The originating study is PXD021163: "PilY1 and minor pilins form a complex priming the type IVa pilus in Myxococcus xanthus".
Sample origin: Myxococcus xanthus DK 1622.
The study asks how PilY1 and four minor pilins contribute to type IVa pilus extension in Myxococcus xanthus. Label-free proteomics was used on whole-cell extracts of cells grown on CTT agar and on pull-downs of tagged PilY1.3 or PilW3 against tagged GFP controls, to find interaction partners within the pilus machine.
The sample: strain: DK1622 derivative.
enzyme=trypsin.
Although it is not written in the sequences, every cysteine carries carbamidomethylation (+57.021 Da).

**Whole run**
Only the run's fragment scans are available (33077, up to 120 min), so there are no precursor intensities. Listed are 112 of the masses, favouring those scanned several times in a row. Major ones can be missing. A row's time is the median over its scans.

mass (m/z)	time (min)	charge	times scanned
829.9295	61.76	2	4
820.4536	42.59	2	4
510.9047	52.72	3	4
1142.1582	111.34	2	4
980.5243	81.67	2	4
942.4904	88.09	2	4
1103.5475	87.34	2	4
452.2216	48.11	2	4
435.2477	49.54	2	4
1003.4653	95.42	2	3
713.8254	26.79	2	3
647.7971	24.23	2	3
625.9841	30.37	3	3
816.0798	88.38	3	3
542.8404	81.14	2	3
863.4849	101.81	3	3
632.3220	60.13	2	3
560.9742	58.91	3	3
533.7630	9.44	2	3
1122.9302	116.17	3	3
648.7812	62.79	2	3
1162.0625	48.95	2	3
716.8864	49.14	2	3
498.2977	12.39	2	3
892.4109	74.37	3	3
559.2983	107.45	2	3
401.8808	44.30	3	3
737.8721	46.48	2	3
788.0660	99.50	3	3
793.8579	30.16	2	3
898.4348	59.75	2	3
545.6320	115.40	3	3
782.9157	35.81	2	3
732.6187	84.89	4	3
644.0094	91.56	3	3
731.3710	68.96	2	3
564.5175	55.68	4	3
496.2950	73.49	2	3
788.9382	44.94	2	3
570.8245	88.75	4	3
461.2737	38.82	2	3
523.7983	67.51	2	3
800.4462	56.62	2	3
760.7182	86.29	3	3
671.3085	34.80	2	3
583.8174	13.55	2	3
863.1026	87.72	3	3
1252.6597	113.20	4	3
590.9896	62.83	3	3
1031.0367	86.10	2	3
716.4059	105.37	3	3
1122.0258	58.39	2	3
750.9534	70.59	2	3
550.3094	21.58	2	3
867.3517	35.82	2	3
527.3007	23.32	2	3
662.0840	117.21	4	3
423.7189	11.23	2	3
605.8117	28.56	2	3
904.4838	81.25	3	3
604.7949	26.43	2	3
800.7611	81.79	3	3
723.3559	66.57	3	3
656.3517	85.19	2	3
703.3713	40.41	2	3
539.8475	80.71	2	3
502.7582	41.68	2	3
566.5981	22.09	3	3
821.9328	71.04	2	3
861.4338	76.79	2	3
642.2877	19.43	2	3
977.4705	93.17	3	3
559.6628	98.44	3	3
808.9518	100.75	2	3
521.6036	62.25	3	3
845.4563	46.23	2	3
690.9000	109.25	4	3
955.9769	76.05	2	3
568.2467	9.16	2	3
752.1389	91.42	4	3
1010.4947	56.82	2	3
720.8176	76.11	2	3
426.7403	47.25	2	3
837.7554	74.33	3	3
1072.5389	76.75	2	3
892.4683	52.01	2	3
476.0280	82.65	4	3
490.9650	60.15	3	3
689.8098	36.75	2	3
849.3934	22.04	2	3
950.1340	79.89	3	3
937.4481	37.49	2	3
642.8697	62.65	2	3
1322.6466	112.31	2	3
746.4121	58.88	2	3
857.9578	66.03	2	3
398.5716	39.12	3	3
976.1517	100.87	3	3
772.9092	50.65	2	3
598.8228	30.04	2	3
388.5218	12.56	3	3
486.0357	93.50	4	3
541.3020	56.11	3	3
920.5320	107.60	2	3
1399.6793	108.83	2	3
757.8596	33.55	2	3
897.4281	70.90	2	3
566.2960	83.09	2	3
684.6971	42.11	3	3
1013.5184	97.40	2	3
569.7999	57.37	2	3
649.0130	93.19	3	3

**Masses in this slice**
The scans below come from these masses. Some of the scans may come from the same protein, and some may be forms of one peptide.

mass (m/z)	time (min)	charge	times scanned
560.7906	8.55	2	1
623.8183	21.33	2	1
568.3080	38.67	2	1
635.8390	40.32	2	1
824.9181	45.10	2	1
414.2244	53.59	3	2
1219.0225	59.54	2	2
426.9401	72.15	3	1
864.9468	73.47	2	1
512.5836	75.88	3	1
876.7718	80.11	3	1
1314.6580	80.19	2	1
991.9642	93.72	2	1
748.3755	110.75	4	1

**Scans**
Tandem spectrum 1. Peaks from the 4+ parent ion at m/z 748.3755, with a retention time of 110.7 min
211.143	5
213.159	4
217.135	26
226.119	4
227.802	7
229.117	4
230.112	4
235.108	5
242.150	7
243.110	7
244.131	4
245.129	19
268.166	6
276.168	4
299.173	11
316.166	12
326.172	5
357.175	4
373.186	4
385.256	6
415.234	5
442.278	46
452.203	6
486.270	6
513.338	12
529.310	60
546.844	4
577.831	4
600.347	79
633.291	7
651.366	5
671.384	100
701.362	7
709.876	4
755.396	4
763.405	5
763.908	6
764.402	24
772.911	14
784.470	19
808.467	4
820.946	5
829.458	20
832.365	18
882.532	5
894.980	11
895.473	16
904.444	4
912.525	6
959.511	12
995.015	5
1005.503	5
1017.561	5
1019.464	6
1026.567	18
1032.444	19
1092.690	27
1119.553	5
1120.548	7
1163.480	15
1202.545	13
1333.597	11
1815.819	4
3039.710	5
Marked peaks: 385.26 -> y3 +PLR; 442.28 -> y4 +G; 529.31 -> y5 +S; 600.35 -> y6 +A; 671.38 -> y7 +A; 784.47 -> y8 +L; 912.53 -> y9 +Q; 1026.57 -> y10 +N; 577.83 -> y11²⁺ +K; 651.37 -> y12²⁺ +F; 772.91 -> y14²⁺ +QD; 829.46 -> y15²⁺ +I; 894.98 -> y16²⁺ +M; 959.51 -> y17²⁺ +E; 995.02 -> y18²⁺ +A; 268.17 -> b3 +VAP; 415.23 -> b4 +F; 486.27 -> b5 +A; 701.36 -> b8 +GTG; 1202.55 -> b12; 1333.60 -> b13 +M; 763.91 -> y14-H2O²⁺; 764.40 -> y14-NH3²⁺; 820.95 -> y15-NH3²⁺; 211.14 -> internal PL; 217.14 -> internal PF-CO; 230.11 -> internal AGT; 242.15 -> internal IQ; 243.11 -> internal NQ; 245.13 -> internal PF; 276.17 -> internal FK; 316.17 -> internal APF; 357.18 -> internal IQD; 373.19 -> internal PFAG
Best match: VAPFAGTGWDAEMIQDFKNQLAASGPLR
Reliability: 0.99

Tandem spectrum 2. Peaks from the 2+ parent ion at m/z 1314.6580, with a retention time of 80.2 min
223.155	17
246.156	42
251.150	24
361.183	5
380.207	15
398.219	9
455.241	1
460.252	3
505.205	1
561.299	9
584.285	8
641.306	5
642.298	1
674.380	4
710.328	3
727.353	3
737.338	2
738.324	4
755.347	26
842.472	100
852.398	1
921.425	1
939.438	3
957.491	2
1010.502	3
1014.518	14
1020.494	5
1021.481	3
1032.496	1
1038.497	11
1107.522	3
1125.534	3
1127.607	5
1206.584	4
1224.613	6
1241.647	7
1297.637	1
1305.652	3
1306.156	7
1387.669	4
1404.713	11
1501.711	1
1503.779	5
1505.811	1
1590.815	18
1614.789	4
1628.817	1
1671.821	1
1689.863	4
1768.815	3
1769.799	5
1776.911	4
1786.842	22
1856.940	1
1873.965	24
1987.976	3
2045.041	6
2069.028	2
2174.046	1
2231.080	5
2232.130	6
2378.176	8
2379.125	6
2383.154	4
Marked peaks: 246.16 -> y2 +AR; 361.18 -> y3 +D; 460.25 -> y4 +V; 561.30 -> y5 +T; 674.38 -> y6 +L; 842.47 -> y8 +PA; 957.49 -> y9 +D; 1014.52 -> y10 +G; 1127.61 -> y11 +L; 1241.65 -> y12 +N; 1404.71 -> y13 +Y; 1503.78 -> y14 +V; 1590.82 -> y15 +S; 1689.86 -> y16 +V; 1776.91 -> y17 +S; 1873.97 -> y18 +P; 2045.04 -> y20 +GN; 2174.05 -> y21 +E; 2231.08 -> y22 +G; 2378.18 -> y23 +F; 251.15 -> b2 +HL; 398.22 -> b3 +F; 455.24 -> b4 +G; 584.29 -> b5 +E; 641.31 -> b6 +G; 755.35 -> b7 +N; 852.40 -> b8 +P; 939.44 -> b9 +S; 1038.50 -> b10 +V; 1125.53 -> b11 +S; 1224.61 -> b12 +V; 1387.67 -> b13 +Y; 1501.71 -> b14 +N; 1614.79 -> b15 +L; 1671.82 -> b16 +G; 1786.84 -> b17 +D; 2383.15 -> b23; 1856.94 -> y18-NH3; 380.21 -> b3-H2O; 737.34 -> b7-H2O; 738.32 -> b7-NH3; 921.43 -> b9-H2O; 1020.49 -> b10-H2O; 1021.48 -> b10-NH3; 1107.52 -> b11-H2O; 1206.58 -> b12-H2O; 1768.82 -> b17-H2O; 1769.80 -> b17-NH3; 223.16 -> a2; 727.35 -> a7; 1010.50 -> a10; 1305.65 -> p-H2O²⁺; 1306.16 -> p-NH3²⁺
Best match: HLFGEGNPSVSVYNLGDPALTVDAR
Reliability: 0.99

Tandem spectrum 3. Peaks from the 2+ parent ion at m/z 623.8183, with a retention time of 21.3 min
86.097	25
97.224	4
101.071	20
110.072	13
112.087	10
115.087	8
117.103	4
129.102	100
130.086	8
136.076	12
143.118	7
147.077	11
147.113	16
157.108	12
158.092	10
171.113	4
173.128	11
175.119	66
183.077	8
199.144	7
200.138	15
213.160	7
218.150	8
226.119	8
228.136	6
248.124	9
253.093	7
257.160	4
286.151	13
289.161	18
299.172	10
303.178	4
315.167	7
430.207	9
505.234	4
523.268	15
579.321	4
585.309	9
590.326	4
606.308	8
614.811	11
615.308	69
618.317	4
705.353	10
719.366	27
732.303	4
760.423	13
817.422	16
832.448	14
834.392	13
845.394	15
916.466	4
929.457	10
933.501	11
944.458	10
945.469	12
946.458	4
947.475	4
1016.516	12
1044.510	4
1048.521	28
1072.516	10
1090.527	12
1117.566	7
Marked peaks: 175.12 -> y1 +R; 303.18 -> y2 +Q; 760.42 -> y7; 817.42 -> y8 +G; 1090.53 -> y11 +GSE; 430.21 -> b4; 732.30 -> b8; 845.39 -> b9 +L; 944.46 -> b10 +V; 1072.52 -> b11 +Q; 157.11 -> y1-H2O; 158.09 -> y1-NH3; 286.15 -> y2-NH3; 929.46 -> y9-NH3; 916.47 -> a10; 614.81 -> p-H2O²⁺; 615.31 -> p-NH3²⁺; 228.14 -> internal GGL; 86.10 -> imm. L/I; 101.07 -> imm. Q; 112.09 -> imm. R-NH3; 945.47 -> b10 13C
Best match: RGSEGMGGLVQR
Reliability: 0.99
Another precursor seems to contribute: AKDTLTITDNR, 2+, precursor 624.33. Ions: 200.14 -> b2; 289.16 -> y2; 315.17 -> b3; 505.23 -> y4; 618.32 -> y5; 719.37 -> y6; 832.45 -> y7; 933.50 -> y8; 1048.52 -> y9

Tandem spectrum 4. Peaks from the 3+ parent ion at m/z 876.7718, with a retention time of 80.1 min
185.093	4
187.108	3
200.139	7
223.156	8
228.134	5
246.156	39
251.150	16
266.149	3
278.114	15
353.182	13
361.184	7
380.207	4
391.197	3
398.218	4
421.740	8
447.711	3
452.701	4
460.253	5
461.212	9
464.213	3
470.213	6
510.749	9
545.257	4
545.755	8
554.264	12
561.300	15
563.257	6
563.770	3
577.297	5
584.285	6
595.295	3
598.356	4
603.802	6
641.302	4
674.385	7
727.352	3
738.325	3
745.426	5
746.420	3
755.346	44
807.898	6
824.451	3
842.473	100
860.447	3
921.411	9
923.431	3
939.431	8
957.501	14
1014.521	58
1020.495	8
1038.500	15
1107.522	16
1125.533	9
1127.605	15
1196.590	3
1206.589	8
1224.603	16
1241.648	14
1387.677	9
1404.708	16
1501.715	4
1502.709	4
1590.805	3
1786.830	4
The same neutral mass as scan 2, in a different charge state and at about the same time. Shared peaks include scan 2's y6, y8, y9, y10, y11, y12, y13 and y15.
Marked peaks: 246.16 -> y2 +AR; 361.18 -> y3 +D; 460.25 -> y4 +V; 561.30 -> y5 +T; 674.39 -> y6 +L; 745.43 -> y7 +A; 842.47 -> y8 +P; 421.74 -> y8²⁺; 957.50 -> y9 +D; 1014.52 -> y10 +G; 1127.61 -> y11 +L; 1241.65 -> y12 +N; 1404.71 -> y13 +Y; 1590.81 -> y15 +SV; 251.15 -> b2 +HL; 398.22 -> b3 +F; 584.29 -> b5 +GE; 641.30 -> b6 +G; 755.35 -> b7 +N; 939.43 -> b9 +PS; 470.21 -> b9²⁺; 1038.50 -> b10 +V; 1125.53 -> b11 +S; 1224.60 -> b12 +V; 1387.68 -> b13 +Y; 1501.72 -> b14 +N; 807.90 -> b15²⁺ +L; 1786.83 -> b17 +GD; 380.21 -> b3-H2O; 738.33 -> b7-NH3; 921.41 -> b9-H2O; 461.21 -> b9-H2O²⁺; 1020.50 -> b10-H2O; 510.75 -> b10-H2O²⁺; 1107.52 -> b11-H2O; 554.26 -> b11-H2O²⁺; 1206.59 -> b12-H2O; 603.80 -> b12-H2O²⁺; 223.16 -> a2; 727.35 -> a7; 185.09 -> internal PS; 187.11 -> internal SV; 200.14 -> internal NL-CO; 228.13 -> internal NL; 278.11 -> internal YN; 391.20 -> internal YNL; 464.21 -> internal SVYN; 1502.71 -> b14 13C
Best match: HLFGEGNPSVSVYNLGDPALTVDAR
Reliability: 0.99

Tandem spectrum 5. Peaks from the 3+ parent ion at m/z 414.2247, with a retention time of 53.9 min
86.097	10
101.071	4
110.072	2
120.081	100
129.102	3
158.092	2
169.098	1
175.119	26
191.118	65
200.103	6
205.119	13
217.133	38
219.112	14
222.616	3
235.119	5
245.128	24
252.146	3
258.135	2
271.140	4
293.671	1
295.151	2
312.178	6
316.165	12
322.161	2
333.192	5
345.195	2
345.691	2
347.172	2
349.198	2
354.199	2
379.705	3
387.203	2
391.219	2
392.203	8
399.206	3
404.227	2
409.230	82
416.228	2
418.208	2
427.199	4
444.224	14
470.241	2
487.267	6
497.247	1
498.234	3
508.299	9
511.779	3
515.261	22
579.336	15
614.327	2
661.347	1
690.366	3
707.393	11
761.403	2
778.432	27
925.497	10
Marked peaks: 175.12 -> y1 +R; 312.18 -> y2 +H; 409.23 -> y3 +P; 205.12 -> y3²⁺; 508.30 -> y4 +V; 579.34 -> y5 +A; 707.39 -> y6 +Q; 354.20 -> y6²⁺; 778.43 -> y7 +A; 925.50 -> y8 +F; 511.78 -> y9²⁺ +P; 219.11 -> b2 +AF; 316.17 -> b3 +P; 158.09 -> y1-NH3; 295.15 -> y2-NH3; 391.22 -> y3-H2O; 392.20 -> y3-NH3; 690.37 -> y6-NH3; 345.69 -> y6-NH3²⁺; 761.40 -> y7-NH3; 191.12 -> a2; 200.10 -> internal AQ; 217.13 -> internal FP-CO; 235.12 -> internal PH; 245.13 -> internal FP; 271.14 -> internal AQA; 347.17 -> internal FAQ; 418.21 -> internal FAQA; 444.22 -> internal PFAQ; 515.26 -> internal PFAQA; 614.33 -> internal PFAQAV; 101.07 -> imm. Q; 110.07 -> imm. H; 120.08 -> imm. F
Best match: AFPFAQAVPHR
Reliability: 0.99

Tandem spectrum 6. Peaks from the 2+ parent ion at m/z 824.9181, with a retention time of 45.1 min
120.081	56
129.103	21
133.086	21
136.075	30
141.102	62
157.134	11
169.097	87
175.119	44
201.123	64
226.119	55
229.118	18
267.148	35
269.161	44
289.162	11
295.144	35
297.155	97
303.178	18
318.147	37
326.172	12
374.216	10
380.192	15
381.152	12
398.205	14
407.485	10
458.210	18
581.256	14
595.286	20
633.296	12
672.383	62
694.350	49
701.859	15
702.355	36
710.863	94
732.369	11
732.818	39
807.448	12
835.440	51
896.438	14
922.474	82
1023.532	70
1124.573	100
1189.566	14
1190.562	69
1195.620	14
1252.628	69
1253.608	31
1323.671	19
Marked peaks: 175.12 -> y1 +R; 303.18 -> y2 +Q; 374.22 -> y3 +A; 672.38 -> y6 +GQL; 835.44 -> y7 +Y; 922.47 -> y8 +S; 1023.53 -> y9 +T; 1124.57 -> y10 +T; 1195.62 -> y11 +A; 1252.63 -> y12 +G; 1323.67 -> y13 +A; 710.86 -> y14²⁺ +P; 229.12 -> b2 +DI; 326.17 -> b3 +P; 701.86 -> y14-H2O²⁺; 702.36 -> y14-NH3²⁺; 201.12 -> a2; 141.10 -> internal PA-CO; 169.10 -> internal PA; 226.12 -> internal PAG; 297.16 -> internal PAGA; 398.21 -> internal PAGAT; 136.08 -> imm. Y
Best match: DIPAGATTSYGQLAQR
Reliability: 0.99

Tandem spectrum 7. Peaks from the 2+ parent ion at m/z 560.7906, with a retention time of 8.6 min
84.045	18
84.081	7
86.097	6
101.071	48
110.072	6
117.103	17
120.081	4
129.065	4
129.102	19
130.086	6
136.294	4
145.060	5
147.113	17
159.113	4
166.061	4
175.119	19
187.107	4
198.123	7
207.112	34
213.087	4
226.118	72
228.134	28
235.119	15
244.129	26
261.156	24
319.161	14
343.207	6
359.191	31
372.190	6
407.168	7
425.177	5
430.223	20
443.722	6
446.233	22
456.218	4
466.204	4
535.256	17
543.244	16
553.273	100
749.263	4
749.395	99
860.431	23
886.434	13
Marked peaks: 147.11 -> y1 +K; 319.16 -> y3 +GD; 456.22 -> y4 +H; 553.27 -> y5 +P; 749.40 -> y7 +PV; 145.06 -> b2 +GS; 244.13 -> b3 +V; 372.19 -> b4 +Q; 430.22 -> b9²⁺; 129.10 -> y1-H2O; 130.09 -> y1-NH3; 535.26 -> y5-H2O; 860.43 -> y8-NH3; 226.12 -> b3-H2O; 159.11 -> internal SV-CO; 187.11 -> internal SV; 228.13 -> internal VQ; 235.12 -> internal PH; 407.17 -> internal PHGD; 84.05 -> imm. Q-NH3; 84.08 -> imm. K-NH3; 101.07 -> imm. Q; 110.07 -> imm. H
Best match: GSVQPVPHGDK
Reliability: 0.99

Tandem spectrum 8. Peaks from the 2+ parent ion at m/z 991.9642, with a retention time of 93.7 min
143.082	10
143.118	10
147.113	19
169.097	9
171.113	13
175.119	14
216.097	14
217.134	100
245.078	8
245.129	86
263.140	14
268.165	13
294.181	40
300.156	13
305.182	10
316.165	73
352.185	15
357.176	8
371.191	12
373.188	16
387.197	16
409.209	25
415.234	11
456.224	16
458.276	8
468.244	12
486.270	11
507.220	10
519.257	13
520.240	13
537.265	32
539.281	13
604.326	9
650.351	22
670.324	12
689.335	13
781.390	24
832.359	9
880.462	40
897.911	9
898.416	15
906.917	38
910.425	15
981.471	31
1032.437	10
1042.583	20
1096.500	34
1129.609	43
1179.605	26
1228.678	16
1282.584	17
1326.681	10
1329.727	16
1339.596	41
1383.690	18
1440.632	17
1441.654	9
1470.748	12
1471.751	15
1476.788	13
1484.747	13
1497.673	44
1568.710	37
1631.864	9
Relative to scan 1, this peptide measures about 1007.56 Da lighter. The peaks in common include that scan's b3, b4 and b5.
Marked peaks: 147.11 -> y1 +K; 294.18 -> y2 +F; 409.21 -> y3 +D; 537.27 -> y4 +Q; 650.35 -> y5 +I; 781.39 -> y6 +M; 910.43 -> y7 +E; 981.47 -> y8 +A; 1096.50 -> y9 +D; 1282.58 -> y10 +W; 1339.60 -> y11 +G; 1440.63 -> y12 +T; 1497.67 -> y13 +G; 1568.71 -> y14 +A; 906.92 -> y16²⁺ +PF; 171.11 -> b2 +VA; 268.17 -> b3 +P; 415.23 -> b4 +F; 486.27 -> b5 +A; 519.26 -> y4-H2O; 520.24 -> y4-NH3; 897.91 -> y16-H2O²⁺; 898.42 -> y16-NH3²⁺; 143.12 -> a2; 458.28 -> a5; 169.10 -> internal AP; 216.10 -> internal GTG; 217.13 -> internal PF-CO; 245.13 -> internal PF; 316.17 -> internal APF; 357.18 -> internal IQD; 373.19 -> internal MIQ
Best match: VAPFAGTGWDAEMIQDFK
Reliability: 0.90
Another precursor seems to contribute: AALDETGFGELPIMAYSAK, 2+, precursor 992.49. Ions: 143.08 -> b2; 305.18 -> y3; 371.19 -> b4; 468.24 -> y4; 539.28 -> y5; 670.32 -> y6; 880.46 -> y8; 1179.61 -> y11; 1326.68 -> y12; 1383.69 -> y13; 1484.75 -> y14

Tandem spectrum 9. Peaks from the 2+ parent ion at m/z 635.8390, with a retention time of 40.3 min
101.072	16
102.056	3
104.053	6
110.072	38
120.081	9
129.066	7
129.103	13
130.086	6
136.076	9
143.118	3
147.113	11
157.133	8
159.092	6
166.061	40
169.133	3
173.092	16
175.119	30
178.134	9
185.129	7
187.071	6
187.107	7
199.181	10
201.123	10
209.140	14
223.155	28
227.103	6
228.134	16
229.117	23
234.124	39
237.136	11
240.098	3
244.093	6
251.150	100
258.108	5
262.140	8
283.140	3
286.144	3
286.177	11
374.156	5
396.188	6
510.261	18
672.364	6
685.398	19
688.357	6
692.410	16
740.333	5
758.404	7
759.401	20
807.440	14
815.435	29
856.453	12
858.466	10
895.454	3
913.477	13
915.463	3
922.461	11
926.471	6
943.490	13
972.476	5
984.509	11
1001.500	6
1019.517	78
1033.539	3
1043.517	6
Marked peaks: 175.12 -> y1 +R; 758.40 -> y6; 815.44 -> y7 +G; 943.49 -> y8 +Q; 229.12 -> b2 +ID; 926.47 -> y8-NH3; 201.12 -> a2; 101.07 -> imm. Q; 102.06 -> imm. E
Best match: IDVQGQELNVR
Reliability: 0.90

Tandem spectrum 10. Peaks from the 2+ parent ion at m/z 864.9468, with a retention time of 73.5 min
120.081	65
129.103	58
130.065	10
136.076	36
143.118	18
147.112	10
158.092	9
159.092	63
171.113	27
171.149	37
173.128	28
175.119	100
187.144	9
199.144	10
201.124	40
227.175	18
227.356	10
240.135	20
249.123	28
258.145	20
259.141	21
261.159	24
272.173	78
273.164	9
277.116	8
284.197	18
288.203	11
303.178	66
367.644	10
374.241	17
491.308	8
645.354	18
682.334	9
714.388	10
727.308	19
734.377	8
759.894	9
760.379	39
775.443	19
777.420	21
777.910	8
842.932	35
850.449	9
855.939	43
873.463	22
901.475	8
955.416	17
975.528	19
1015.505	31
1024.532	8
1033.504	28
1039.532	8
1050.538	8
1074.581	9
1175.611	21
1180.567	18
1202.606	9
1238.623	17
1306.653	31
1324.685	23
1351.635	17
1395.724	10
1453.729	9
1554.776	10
Marked peaks: 175.12 -> y1 +R; 682.33 -> y6; 1015.51 -> y9 +GYL; 714.39 -> b7; 1175.61 -> b12; 1306.65 -> b13 +M; 1453.73 -> b14 +F; 1554.78 -> b15 +T; 158.09 -> y1-NH3; 259.14 -> y2-NH3; 1324.69 -> y12-NH3; 1395.72 -> y13-NH3; 855.94 -> p-H2O²⁺; 120.08 -> imm. F; 136.08 -> imm. Y
Best match: STQAGLRGYLGAMFTR
Reliability: 0.90

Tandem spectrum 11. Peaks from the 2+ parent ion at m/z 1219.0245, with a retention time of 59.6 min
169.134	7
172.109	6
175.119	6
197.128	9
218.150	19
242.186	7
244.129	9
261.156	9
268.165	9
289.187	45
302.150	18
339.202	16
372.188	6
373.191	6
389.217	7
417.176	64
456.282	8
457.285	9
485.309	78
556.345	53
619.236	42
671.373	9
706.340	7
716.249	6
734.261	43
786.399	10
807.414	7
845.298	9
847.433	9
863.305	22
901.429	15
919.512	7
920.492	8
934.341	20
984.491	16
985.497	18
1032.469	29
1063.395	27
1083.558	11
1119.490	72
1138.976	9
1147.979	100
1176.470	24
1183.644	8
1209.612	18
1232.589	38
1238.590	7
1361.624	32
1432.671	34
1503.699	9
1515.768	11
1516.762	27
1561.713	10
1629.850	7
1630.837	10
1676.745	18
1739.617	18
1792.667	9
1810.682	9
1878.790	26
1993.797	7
Marked peaks: none
Best match: unidentified

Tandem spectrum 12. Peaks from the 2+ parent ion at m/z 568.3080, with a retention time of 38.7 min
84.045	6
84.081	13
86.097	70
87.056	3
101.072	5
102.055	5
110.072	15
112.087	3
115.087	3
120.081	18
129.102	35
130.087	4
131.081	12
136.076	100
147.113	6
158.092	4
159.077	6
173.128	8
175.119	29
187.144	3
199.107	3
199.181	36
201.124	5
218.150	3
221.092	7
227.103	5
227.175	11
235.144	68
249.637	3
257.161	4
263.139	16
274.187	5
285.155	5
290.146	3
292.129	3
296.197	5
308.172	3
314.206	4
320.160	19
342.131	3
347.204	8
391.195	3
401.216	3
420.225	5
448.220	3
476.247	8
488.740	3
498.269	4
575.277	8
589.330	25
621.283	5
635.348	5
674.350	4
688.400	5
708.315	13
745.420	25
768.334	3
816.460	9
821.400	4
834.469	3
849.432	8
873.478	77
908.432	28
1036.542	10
Marked peaks: 175.12 -> y1 +R; 347.20 -> y3 +AT; 476.25 -> y4 +E; 589.33 -> y5 +I; 688.40 -> y6 +V; 745.42 -> y7 +G; 816.46 -> y8 +A; 873.48 -> y9 +G; 1036.54 -> y10 +Y; 263.14 -> b2 +VY; 320.16 -> b3 +G; 391.20 -> b4 +A; 448.22 -> b5 +G; 158.09 -> y1-NH3; 235.14 -> a2; 420.23 -> a5; 221.09 -> internal YG; 285.16 -> internal GAGV; 292.13 -> internal YGA; 84.05 -> imm. E-H2O; 86.10 -> imm. L/I; 102.06 -> imm. E; 112.09 -> imm. R-NH3; 136.08 -> imm. Y
Best match: VYGAGVIEATR
Reliability: 0.99
Another precursor seems to contribute: LISLSTETDR, 2+, precursor 567.80. Ions: 227.18 -> b2; 290.15 -> y2; 314.21 -> b3; 621.28 -> y5; 708.32 -> y6; 821.40 -> y7; 908.43 -> y8

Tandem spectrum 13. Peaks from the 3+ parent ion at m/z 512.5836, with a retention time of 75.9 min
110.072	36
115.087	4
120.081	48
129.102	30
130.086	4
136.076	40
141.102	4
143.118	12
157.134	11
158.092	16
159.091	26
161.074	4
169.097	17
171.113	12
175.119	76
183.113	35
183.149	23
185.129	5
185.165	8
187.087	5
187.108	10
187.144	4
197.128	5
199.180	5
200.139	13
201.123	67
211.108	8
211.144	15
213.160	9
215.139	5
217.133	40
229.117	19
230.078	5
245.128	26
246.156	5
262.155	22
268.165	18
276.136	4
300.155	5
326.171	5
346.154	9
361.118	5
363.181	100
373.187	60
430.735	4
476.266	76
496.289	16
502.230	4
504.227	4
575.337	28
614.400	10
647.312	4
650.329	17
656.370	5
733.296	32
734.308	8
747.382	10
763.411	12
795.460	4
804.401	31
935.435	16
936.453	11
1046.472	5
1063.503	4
Marked peaks: 175.12 -> y1 +R; 363.18 -> y3 +GM; 476.27 -> y4 +I; 575.34 -> y5 +V; 747.38 -> y7 +GD; 804.40 -> y8 +G; 935.44 -> y9 +M; 1063.50 -> y10 +Q; 229.12 -> b2 +EV; 326.17 -> b3 +P; 158.09 -> y1-NH3; 346.15 -> y3-NH3; 1046.47 -> y10-NH3; 211.11 -> b2-H2O; 201.12 -> a2; 143.12 -> internal IG-CO; 171.11 -> internal IG; 185.17 -> internal VI-CO; 197.13 -> internal VP; 213.16 -> internal VI; 217.13 -> internal PF-CO; 230.08 -> internal GGD; 245.13 -> internal PF; 276.14 -> internal FQ; 361.12 -> internal MGGD; 373.19 -> internal PFQ; 504.23 -> internal PFQM; 120.08 -> imm. F
Best match: EVPFQMGGDVIGMR
Reliability: 0.99

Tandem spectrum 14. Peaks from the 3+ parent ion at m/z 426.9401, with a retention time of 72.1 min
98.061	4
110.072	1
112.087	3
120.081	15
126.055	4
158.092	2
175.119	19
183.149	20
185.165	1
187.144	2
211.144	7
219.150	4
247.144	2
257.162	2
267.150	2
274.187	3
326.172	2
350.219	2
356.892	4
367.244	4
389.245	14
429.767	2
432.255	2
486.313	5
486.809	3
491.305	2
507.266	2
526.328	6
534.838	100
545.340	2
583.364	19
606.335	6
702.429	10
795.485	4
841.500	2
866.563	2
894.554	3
Marked peaks: 175.12 -> y1 +R; 274.19 -> y2 +V; 702.43 -> y6; 429.77 -> y7²⁺ +R; 486.31 -> y8²⁺ +L; 534.84 -> y9²⁺ +P; 356.89 -> y9³⁺; 583.36 -> y10²⁺ +P; 389.25 -> y10³⁺; 211.14 -> b2 +LP; 158.09 -> y1-NH3; 257.16 -> y2-NH3; 841.50 -> y7-NH3; 526.33 -> y9-NH3²⁺; 183.15 -> a2; 367.24 -> internal PLR; 112.09 -> imm. R-NH3; 120.08 -> imm. F
Best match: LPPLRPFALVR
Reliability: 0.99

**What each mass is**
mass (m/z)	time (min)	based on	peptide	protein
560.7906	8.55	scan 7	GSVQPVPHGDK	DAGKc domain-containing protein (Q1CWB7)
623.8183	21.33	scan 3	RGSEGMGGLVQR	DAGKc domain-containing protein (Q1CWB7)
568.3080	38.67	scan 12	VYGAGVIEATR	DAGKc domain-containing protein (Q1CWB7)
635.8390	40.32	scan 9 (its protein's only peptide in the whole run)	IDVQGQELNVR	Conserved domain protein (Q1D444) (rests on one peptide)
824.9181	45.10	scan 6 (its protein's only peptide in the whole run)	DIPAGATTSYGQLAQR	ogt (rests on one peptide)
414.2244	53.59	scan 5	AFPFAQAVPHR	DAGKc domain-containing protein (Q1CWB7)
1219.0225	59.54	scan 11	no label	-
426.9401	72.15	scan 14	LPPLRPFALVR	DAGKc domain-containing protein (Q1CWB7)
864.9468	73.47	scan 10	STQAGLRGYLGAMFTR	DAGKc domain-containing protein (Q1CWB7)
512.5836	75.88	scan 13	EVPFQMGGDVIGMR	DAGKc domain-containing protein (Q1CWB7)
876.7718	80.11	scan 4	HLFGEGNPSVSVYNLGDPALTVDAR	DAGKc domain-containing protein (Q1CWB7)
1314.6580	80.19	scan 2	HLFGEGNPSVSVYNLGDPALTVDAR	DAGKc domain-containing protein (Q1CWB7)
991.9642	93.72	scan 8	VAPFAGTGWDAEMIQDFK	DAGKc domain-containing protein (Q1CWB7)
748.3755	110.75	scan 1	VAPFAGTGWDAEMIQDFKNQLAASGPLR	DAGKc domain-containing protein (Q1CWB7)

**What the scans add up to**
- Scans 1, 2, 3, 4, 5, 7, 8, 10, 12, 13 and 14: 10 peptides of DAGKc domain-containing protein (MXAN_7193, Q1CWB7). These scans cover residues 21-32, 124-134, 139-182, 187-222, 248-258, 263-273 and 303-316 of its 342 residues.